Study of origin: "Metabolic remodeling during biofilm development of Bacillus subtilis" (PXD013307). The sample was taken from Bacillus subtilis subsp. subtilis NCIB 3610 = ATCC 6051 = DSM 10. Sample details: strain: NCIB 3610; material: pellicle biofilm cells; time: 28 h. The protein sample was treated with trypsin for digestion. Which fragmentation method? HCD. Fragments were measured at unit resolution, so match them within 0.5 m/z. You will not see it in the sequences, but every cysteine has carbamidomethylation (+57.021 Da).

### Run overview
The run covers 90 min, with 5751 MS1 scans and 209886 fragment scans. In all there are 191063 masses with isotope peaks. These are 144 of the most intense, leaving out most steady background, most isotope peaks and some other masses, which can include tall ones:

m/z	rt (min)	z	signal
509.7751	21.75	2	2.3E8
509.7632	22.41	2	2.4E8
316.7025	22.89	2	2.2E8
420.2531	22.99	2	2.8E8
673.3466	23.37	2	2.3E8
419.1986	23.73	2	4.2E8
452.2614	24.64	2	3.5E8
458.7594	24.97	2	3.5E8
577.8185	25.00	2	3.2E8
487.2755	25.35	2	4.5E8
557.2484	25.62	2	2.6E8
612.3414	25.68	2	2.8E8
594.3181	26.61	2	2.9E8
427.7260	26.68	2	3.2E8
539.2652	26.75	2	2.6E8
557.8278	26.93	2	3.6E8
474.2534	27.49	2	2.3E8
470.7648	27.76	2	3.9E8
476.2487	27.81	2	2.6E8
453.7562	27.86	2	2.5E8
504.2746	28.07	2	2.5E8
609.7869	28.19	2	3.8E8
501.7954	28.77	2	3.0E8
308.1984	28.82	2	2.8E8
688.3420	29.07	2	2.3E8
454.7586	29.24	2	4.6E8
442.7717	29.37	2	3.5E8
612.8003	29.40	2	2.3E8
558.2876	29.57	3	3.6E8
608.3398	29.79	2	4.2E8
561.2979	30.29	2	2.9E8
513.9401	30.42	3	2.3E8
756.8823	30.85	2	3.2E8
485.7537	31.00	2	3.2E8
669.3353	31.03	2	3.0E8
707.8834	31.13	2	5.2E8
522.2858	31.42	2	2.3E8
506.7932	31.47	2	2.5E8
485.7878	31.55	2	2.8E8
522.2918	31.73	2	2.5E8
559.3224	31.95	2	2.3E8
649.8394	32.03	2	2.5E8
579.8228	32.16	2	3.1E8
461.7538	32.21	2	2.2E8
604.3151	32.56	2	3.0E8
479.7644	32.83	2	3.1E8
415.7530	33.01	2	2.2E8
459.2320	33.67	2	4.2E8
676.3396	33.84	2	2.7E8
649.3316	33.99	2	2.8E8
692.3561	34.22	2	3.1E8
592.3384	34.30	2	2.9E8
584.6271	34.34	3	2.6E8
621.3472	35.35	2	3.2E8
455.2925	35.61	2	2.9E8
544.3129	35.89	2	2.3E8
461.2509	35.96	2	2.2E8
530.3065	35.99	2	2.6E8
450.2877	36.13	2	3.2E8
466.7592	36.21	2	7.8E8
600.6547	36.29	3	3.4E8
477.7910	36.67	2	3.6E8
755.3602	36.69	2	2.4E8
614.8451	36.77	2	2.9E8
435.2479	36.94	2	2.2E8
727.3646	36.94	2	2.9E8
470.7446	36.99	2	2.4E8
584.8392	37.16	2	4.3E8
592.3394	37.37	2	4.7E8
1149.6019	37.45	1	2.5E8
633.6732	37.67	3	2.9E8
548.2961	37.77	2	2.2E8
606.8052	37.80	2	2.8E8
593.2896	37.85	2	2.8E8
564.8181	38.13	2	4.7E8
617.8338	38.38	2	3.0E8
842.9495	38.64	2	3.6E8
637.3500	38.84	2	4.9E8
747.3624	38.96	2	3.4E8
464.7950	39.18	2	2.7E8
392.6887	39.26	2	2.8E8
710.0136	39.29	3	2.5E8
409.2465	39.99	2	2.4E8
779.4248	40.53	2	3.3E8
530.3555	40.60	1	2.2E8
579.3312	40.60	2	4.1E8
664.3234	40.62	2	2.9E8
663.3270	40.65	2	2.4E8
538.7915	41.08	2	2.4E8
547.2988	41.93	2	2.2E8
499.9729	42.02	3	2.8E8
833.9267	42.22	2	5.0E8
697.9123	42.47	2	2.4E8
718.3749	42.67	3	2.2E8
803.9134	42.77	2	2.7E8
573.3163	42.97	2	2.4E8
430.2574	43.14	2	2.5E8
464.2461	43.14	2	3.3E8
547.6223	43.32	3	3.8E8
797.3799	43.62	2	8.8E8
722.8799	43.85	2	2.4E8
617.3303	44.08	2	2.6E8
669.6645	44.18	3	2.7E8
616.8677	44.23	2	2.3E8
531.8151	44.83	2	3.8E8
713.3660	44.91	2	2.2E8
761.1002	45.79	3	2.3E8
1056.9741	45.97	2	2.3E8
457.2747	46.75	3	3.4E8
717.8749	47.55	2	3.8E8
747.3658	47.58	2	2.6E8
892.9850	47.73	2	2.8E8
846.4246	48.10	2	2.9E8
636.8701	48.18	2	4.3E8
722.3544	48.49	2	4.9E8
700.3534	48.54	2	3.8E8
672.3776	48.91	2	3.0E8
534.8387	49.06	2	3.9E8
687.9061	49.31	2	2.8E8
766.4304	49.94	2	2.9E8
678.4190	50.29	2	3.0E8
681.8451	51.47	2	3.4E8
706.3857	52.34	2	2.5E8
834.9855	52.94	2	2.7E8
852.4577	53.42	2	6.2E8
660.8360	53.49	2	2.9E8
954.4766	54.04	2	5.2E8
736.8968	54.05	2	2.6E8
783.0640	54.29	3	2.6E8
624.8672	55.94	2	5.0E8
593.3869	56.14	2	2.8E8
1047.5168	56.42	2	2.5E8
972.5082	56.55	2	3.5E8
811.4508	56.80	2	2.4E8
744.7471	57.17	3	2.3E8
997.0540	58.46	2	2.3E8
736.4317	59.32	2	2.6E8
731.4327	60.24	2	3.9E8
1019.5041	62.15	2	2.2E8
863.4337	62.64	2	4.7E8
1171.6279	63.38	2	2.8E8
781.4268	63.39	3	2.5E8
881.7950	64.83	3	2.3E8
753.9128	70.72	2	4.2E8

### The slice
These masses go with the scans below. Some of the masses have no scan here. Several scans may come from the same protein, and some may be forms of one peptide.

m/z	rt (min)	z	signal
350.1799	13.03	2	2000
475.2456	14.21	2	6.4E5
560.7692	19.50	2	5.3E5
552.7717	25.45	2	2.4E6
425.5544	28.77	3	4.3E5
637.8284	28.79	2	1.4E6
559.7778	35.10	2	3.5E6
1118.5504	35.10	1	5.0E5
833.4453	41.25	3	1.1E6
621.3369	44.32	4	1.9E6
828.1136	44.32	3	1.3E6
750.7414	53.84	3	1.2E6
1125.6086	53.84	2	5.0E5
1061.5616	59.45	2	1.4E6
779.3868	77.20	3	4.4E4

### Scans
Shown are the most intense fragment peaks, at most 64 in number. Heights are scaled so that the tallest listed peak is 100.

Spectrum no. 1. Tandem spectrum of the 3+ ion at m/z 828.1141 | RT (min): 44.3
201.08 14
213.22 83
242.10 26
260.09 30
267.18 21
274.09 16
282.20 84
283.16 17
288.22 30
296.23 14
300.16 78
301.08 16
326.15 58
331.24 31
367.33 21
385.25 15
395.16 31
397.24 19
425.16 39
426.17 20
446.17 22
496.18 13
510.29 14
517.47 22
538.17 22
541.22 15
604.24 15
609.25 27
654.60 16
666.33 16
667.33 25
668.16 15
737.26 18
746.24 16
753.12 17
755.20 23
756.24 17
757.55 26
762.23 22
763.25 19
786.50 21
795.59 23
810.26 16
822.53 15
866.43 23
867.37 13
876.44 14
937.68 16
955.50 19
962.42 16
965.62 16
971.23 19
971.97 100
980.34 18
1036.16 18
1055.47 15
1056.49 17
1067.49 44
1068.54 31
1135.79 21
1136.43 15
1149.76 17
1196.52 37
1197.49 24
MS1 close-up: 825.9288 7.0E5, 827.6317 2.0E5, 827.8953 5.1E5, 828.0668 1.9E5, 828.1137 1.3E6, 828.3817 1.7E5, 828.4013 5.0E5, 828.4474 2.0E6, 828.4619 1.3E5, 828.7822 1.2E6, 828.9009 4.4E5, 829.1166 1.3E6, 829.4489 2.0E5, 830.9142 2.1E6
Ranked matches:
  VISLKPDLVLAHESSMSASADAIK (near certain)
From: Uncharacterized ABC transporter substrate-binding lipoprotein YvrC (yvrC, O34805)
Assignments: b2 = 213.22, y2-H2O = 242.10, y2 = 260.09, b3-H2O = 282.20, b3 = 300.16, y3 = 331.24, b4-H2O = 395.16, y4 = 446.17, y5 = 517.47, b5 = 541.22, y6 = 604.24, y13++ = 667.33, y22+++ = 757.55, y8 = 762.23, b15-H2O++ = 786.50, b15++ = 795.59, b8 = 866.43, b8 isotope = 867.37, y9-NH3 = 876.44, y10-H2O or y19-H2O++ = 962.42, b9 = 965.62, y19++ = 971.97, y10 = 980.34, y11 = 1067.49, y11 isotope = 1068.54, y22++ = 1135.79, b11 = 1149.76, y12 = 1196.52, y12 isotope = 1197.49

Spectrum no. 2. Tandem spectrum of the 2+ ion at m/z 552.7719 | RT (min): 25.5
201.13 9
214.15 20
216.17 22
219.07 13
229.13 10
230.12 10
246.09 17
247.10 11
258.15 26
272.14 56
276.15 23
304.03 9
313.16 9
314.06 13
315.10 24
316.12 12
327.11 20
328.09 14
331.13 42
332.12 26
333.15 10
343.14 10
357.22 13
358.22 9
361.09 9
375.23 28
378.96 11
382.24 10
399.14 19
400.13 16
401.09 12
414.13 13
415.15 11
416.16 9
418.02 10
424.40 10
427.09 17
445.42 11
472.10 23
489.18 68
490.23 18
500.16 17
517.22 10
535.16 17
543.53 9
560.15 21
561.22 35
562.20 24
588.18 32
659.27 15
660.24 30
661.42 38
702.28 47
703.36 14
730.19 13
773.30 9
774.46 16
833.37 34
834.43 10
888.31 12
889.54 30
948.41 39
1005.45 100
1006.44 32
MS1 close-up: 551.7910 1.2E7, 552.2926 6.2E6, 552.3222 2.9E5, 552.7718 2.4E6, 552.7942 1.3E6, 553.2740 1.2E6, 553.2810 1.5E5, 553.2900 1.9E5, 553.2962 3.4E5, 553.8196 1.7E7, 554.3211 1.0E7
Ranked matches:
  VGDMNVNVEK (near certain)
From: Uncharacterized ABC transporter substrate-binding lipoprotein YvrC (yvrC, O34805)
Assignments: y2-H2O = 258.15, b3 = 272.14, y2 = 276.15, y3-H2O = 357.22, y3 = 375.23, y4 = 489.18, y4 isotope = 490.23, b5-NH3 = 500.16, b5 = 517.22, y5 = 588.18, y6 = 702.28, y6 isotope = 703.36, b7 = 730.19, y7 = 833.37, y7 isotope = 834.43, y8 = 948.41, y9 = 1005.45, y9 isotope = 1006.44

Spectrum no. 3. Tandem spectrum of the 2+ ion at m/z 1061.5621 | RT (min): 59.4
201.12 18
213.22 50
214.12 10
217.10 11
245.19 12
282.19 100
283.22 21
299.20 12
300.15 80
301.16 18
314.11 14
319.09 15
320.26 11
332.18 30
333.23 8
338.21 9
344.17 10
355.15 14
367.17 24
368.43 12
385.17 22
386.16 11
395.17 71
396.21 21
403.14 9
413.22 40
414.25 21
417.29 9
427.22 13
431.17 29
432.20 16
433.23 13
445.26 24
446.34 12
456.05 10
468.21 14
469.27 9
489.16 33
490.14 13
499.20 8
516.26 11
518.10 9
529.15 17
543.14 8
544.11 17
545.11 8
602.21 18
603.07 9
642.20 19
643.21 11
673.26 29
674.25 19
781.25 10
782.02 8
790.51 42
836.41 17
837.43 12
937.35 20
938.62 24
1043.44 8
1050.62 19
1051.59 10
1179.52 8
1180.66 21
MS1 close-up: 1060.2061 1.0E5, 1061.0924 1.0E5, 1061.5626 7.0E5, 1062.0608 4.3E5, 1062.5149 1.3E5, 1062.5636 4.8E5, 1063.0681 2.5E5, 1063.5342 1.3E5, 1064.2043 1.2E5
Ranked matches:
  IVSLMPSNTEITYALGLGDK (near certain)
From: Uncharacterized ABC transporter substrate-binding lipoprotein YvrC (yvrC, O34805)
Assignments: b2 = 213.22, b3-H2O = 282.19, b3 = 300.15, y3 = 319.09, a4 = 385.17, b4-H2O = 395.17, b4-H2O isotope = 396.21, b4 = 413.22, y5 = 489.16, y5 isotope = 490.14, a5 = 516.26, b5 = 544.11, b5 isotope = 545.11, y6 = 602.21, y6 isotope = 603.07, y7 = 673.26, y8 = 836.41, y9 = 937.35, y10 = 1050.62, y10 isotope = 1051.59, y11 = 1179.52

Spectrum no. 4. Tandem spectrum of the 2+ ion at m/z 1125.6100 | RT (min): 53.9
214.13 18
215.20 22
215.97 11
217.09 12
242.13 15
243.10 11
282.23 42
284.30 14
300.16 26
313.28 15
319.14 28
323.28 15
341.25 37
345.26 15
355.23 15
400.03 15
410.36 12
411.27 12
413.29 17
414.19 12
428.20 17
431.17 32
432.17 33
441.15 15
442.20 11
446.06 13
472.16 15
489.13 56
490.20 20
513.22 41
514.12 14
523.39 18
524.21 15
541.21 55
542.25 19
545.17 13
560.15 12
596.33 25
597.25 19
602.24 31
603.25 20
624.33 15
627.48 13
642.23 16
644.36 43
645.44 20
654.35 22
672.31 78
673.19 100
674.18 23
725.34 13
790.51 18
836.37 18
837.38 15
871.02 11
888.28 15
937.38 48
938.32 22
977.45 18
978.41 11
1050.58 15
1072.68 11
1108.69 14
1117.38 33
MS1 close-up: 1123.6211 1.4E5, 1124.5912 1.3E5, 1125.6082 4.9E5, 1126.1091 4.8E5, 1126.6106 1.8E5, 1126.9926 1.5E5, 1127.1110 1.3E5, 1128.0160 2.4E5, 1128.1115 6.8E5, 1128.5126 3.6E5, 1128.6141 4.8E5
Against scan 3, the neutral mass is about 128.10 Da heavier. The peaks in common include that scan's y3, y5, y6, y7, y8, y9 and y10. Shifted by that mass: that scan's b2 to 341.25 (b3 here), b3 to 428.20 (b4 here), b4 to 541.21 (b5 here), b5 to 672.31 (b6 here).
Ranked matches:
  KIVSLMPSNTEITYALGLGDK (near certain)
From: Uncharacterized ABC transporter substrate-binding lipoprotein YvrC (yvrC, O34805)
Assignments: a2 = 214.13, b2 = 242.13, y3 = 319.14, b3 = 341.25, b4 = 428.20, y4 = 432.17, y5-NH3 = 472.16, y5 = 489.13, y5 isotope = 490.20, b5 = 541.21, b5 isotope = 542.25, y6 = 602.24, a6 = 644.36, b6-H2O = 654.35, b6 = 672.31, y7 = 673.19, y7 isotope = 674.18, y8 = 836.37, y9 = 937.38, y9 isotope = 938.32, y10 = 1050.58, precursor-NH3++ = 1117.38

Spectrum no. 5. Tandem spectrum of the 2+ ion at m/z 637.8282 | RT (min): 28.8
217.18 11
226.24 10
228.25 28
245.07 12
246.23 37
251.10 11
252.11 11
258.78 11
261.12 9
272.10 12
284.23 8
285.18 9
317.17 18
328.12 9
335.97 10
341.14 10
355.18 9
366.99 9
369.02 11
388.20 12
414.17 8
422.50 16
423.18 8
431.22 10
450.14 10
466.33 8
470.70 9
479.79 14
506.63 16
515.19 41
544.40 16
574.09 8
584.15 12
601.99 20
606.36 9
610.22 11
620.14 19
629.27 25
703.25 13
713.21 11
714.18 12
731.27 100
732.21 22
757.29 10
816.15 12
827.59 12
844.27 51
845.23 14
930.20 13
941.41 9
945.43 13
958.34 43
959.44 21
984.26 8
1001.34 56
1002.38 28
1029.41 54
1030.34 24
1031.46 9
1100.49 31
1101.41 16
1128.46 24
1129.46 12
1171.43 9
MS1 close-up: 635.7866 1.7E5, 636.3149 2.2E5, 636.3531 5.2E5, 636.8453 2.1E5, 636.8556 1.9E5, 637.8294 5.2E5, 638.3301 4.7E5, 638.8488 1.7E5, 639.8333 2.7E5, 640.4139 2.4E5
Ranked matches:
  RDGWSEINAVK (near certain)
From: Uncharacterized ABC transporter substrate-binding lipoprotein YvrC (yvrC, O34805)
Assignments: y2 = 246.23, b2 = 272.10, y3 = 317.17, y4-NH3 = 414.17, y4 = 431.22, b4 = 515.19, y5 = 544.40, b5-H2O = 584.15, a6 = 703.25, b6-H2O = 713.21, b6 = 731.27, b6 isotope = 732.21, b7 = 844.27, b7 isotope = 845.23, b8-NH3 = 941.41, b8 = 958.34, b8 isotope = 959.44, b9 = 1029.41, b9 isotope = 1030.34, a10 or y10-H2O = 1100.49, b10 = 1128.46, b10 isotope = 1129.46

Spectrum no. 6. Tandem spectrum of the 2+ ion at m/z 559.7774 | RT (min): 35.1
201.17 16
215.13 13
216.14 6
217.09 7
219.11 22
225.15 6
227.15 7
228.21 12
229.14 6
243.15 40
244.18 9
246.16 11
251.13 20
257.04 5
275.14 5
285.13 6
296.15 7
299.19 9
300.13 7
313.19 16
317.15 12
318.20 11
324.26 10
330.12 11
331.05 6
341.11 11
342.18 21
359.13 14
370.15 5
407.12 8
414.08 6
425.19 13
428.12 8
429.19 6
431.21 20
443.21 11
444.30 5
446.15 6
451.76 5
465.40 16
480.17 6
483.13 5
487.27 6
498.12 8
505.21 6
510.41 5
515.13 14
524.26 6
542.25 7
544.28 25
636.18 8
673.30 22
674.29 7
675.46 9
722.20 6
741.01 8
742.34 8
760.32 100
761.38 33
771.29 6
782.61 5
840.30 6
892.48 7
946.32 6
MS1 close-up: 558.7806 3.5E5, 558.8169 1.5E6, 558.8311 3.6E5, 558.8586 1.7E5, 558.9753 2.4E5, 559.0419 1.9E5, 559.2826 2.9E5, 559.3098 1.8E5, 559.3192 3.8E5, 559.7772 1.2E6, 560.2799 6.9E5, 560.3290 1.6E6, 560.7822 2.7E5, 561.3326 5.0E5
Relative to scan 5, the neutral mass is about 156.10 Da lighter. The peaks in common include scan 5's y2, y3, y4 and y5. Moved by the same mass: that scan's b4 to 359.13 (b3 here).
Ranked matches:
  DGWSEINAVK (near certain)
From: Uncharacterized ABC transporter substrate-binding lipoprotein YvrC (yvrC, O34805)
Assignments: y2-H2O = 228.21, y2 = 246.16, y3-H2O = 299.19, y3 = 317.15, b3-H2O = 341.11, b3 = 359.13, b4-H2O = 428.12, y4 = 431.21, b4 = 446.15, y5 = 544.28, y6 = 673.30, y6 isotope = 674.29, y7-H2O = 742.34, y7 = 760.32, y7 isotope = 761.38

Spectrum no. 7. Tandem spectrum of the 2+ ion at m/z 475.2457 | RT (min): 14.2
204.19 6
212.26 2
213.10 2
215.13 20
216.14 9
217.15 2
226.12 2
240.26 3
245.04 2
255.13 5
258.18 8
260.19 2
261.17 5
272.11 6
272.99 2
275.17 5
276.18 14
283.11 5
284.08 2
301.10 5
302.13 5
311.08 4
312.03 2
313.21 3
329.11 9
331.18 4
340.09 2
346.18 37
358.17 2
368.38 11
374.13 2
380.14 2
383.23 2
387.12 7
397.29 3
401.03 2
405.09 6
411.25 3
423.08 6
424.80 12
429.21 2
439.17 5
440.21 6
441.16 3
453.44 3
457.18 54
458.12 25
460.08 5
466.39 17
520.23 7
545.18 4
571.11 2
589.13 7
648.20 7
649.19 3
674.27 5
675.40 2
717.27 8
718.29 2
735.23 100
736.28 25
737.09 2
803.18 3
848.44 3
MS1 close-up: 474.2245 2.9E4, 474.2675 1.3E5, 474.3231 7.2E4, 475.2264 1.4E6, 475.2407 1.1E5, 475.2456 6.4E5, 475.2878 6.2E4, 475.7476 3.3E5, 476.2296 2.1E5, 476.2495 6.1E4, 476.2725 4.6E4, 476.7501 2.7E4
Ranked matches:
  TISKDEEK (near certain)
From: Uncharacterized ABC transporter substrate-binding lipoprotein YvrC (yvrC, O34805)
Assignments: b2 = 215.13, y2-H2O = 258.18, y2 = 276.18, y6++ = 368.38, y3-H2O = 387.12, y3 = 405.09, y7++ = 424.80, precursor-H2O++ = 466.39, y4 = 520.23, b5 = 545.18, y5 = 648.20, y5 isotope = 649.19, b6 = 674.27, b6 isotope = 675.40, y6-H2O = 717.27, y6 = 735.23, y6 isotope = 736.28, b7 = 803.18, y7 = 848.44

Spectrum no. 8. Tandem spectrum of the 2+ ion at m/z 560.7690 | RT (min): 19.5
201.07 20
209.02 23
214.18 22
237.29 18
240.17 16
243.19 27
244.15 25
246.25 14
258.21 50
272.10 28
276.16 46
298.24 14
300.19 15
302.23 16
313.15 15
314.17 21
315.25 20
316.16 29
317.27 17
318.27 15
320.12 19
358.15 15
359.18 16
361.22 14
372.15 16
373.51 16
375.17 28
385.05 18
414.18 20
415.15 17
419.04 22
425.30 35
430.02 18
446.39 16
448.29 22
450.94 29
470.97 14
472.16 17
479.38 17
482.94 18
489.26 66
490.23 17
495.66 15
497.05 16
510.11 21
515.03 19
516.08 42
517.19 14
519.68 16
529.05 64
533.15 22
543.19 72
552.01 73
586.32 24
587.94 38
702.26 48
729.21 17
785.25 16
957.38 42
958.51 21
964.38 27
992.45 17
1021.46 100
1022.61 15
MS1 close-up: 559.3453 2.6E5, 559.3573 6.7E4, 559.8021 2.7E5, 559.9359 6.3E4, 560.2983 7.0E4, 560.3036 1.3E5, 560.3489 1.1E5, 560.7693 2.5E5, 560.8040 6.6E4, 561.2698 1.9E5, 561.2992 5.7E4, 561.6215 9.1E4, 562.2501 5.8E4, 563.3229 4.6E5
Relative to scan 2, the neutral mass is about 15.99 Da heavier. Recurring here: that scan's b3, y2, y3, y4 and y6. Moved by the same mass: that scan's b5 to 533.15, y8 to 964.38, y9 to 1021.46.
Ranked matches:
  VGDM(ox)NVNVEK (near certain)
From: Uncharacterized ABC transporter substrate-binding lipoprotein YvrC (yvrC, O34805)
Assignments: b3 = 272.10, y2 = 276.16, y3-NH3 = 358.15, y3 = 375.17, b4 = 419.04, y7++ = 425.30, y4-NH3 = 472.16, y4 = 489.26, y4 isotope = 490.23, b5 = 533.15, precursor-H2O++ = 552.01, y6 = 702.26, b7-NH3 = 729.21, b9-NH3 = 957.38, b9-NH3 isotope = 958.51, y8 = 964.38, y9 = 1021.46, y9 isotope = 1022.61

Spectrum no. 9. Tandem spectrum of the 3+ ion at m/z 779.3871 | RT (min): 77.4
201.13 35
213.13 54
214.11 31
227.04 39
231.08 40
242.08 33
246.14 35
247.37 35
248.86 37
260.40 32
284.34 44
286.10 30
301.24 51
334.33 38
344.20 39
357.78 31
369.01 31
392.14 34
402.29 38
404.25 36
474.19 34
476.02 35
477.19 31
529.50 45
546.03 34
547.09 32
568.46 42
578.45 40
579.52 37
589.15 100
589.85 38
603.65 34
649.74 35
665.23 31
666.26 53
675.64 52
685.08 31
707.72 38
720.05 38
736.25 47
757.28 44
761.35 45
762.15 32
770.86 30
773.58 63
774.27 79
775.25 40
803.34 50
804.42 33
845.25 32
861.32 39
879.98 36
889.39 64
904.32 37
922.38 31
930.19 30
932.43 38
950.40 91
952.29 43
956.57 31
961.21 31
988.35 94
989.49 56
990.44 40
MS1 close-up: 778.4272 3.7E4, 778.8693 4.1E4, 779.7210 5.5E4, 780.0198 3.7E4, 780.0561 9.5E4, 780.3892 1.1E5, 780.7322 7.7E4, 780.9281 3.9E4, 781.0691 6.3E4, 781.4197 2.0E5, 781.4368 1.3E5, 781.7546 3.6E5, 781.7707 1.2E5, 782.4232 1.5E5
Ranked matches: no peptide assigned

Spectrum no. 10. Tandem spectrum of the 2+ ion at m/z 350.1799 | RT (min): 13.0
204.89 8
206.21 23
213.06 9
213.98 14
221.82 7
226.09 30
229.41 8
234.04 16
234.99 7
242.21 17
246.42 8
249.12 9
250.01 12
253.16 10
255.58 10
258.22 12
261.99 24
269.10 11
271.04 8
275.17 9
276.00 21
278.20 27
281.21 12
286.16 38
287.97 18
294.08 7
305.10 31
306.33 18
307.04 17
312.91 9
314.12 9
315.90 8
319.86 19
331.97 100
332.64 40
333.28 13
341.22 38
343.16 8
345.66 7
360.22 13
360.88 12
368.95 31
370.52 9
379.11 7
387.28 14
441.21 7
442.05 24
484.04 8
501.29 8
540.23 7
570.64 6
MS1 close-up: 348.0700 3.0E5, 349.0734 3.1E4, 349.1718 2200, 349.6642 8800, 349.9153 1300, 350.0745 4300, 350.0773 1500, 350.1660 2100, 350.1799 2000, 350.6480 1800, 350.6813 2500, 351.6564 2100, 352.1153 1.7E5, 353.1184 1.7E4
Ranked matches: unidentified

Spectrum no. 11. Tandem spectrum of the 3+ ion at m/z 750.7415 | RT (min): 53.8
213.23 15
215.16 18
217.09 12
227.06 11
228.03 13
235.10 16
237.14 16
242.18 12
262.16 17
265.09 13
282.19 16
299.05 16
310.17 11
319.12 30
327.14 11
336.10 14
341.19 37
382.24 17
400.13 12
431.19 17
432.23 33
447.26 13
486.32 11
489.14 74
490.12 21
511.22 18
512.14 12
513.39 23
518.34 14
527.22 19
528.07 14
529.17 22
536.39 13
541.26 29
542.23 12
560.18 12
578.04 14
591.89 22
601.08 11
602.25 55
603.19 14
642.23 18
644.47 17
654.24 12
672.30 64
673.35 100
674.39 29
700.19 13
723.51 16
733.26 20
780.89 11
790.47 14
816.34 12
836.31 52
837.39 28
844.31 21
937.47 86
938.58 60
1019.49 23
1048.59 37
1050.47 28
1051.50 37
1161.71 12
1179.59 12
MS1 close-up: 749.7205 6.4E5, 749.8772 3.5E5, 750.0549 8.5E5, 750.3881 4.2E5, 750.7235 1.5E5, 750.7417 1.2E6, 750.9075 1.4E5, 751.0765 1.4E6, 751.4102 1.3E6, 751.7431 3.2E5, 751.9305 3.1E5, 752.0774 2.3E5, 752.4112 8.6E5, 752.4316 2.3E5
Same neutral mass as scan 4, in a different charge state and at about the same time. Shared peaks include that scan's y3, y4, y5, y6, y7, y8, y9 and y10.
Ranked matches:
  KIVSLMPSNTEITYALGLGDK (near certain)
From: Uncharacterized ABC transporter substrate-binding lipoprotein YvrC (yvrC, O34805)
Assignments: b2 = 242.18, y3 = 319.12, b3 = 341.19, y4 = 432.23, y5 = 489.14, y5 isotope = 490.12, b10-H2O++ = 527.22, b10++ = 536.39, b5 = 541.26, b5 isotope = 542.23, b11-H2O++ = 591.89, y6 = 602.25, y6 isotope = 603.19, b6 = 672.30, y7 = 673.35, y7 isotope = 674.39, y8 = 836.31, y8 isotope = 837.39, y9 = 937.47, y9 isotope = 938.58, y10 = 1050.47, y11 = 1179.59

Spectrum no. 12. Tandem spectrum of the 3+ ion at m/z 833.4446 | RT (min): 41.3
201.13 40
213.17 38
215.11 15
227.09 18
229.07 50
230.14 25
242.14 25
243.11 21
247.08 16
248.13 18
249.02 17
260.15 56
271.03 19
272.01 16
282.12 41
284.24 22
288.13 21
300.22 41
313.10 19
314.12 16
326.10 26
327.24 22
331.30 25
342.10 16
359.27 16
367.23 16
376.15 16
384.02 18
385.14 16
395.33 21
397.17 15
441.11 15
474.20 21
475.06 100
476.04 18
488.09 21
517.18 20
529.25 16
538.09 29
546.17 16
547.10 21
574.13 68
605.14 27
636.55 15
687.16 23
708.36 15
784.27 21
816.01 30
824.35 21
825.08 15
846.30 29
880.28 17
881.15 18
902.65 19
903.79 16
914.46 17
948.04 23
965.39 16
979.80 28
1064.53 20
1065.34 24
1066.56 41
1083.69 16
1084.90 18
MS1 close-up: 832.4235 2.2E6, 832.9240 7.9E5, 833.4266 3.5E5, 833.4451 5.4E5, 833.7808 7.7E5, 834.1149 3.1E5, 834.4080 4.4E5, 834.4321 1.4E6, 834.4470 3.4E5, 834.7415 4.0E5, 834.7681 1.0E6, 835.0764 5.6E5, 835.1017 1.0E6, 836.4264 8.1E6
Against scan 1, this peptide measures about 15.99 Da heavier. Shared peaks include that scan's b2, b3, y2, y3 and y5. Shifted by that mass, divided by the ion's charge: that scan's y11 to 1083.69, y19++ to 979.80.
Ranked matches:
  VISLKPDLVLAHESSM(ox)SASADAIK (very likely)
From: Uncharacterized ABC transporter substrate-binding lipoprotein YvrC (yvrC, O34805)
Assignments: b2 = 213.17, y2 = 260.15, b3-H2O = 282.12, b3 = 300.22, y3 = 331.30, b4-H2O = 395.33, y5 = 517.18, b13++ = 708.36, b18++ = 948.04, y19++ = 979.80, y11 = 1083.69, b21++ = 1084.90

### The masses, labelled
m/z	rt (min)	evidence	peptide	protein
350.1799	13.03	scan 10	unknown	-
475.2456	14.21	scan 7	TISKDEEK	yvrC
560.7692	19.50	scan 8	VGDM(ox)NVNVEK	yvrC
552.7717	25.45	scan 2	VGDMNVNVEK	yvrC
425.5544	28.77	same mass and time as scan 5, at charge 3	RDGWSEINAVK	yvrC
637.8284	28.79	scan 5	RDGWSEINAVK	yvrC
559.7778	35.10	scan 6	DGWSEINAVK	yvrC
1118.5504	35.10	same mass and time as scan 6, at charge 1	DGWSEINAVK	yvrC
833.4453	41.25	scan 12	VISLKPDLVLAHESSM(ox)SASADAIK	yvrC
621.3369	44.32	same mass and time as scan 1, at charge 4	VISLKPDLVLAHESSMSASADAIK	yvrC
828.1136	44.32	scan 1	VISLKPDLVLAHESSMSASADAIK	yvrC
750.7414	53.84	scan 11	KIVSLMPSNTEITYALGLGDK	yvrC
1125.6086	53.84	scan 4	KIVSLMPSNTEITYALGLGDK	yvrC
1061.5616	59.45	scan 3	IVSLMPSNTEITYALGLGDK	yvrC
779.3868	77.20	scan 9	unknown	-

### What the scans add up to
- Scans 1, 2, 3, 4, 5, 6, 7, 8, 11 and 12: 7 peptides of Uncharacterized ABC transporter substrate-binding lipoprotein YvrC (yvrC, O34805). These scans cover residues 59-79, 99-132, 190-197 and 267-277 of its 314 residues.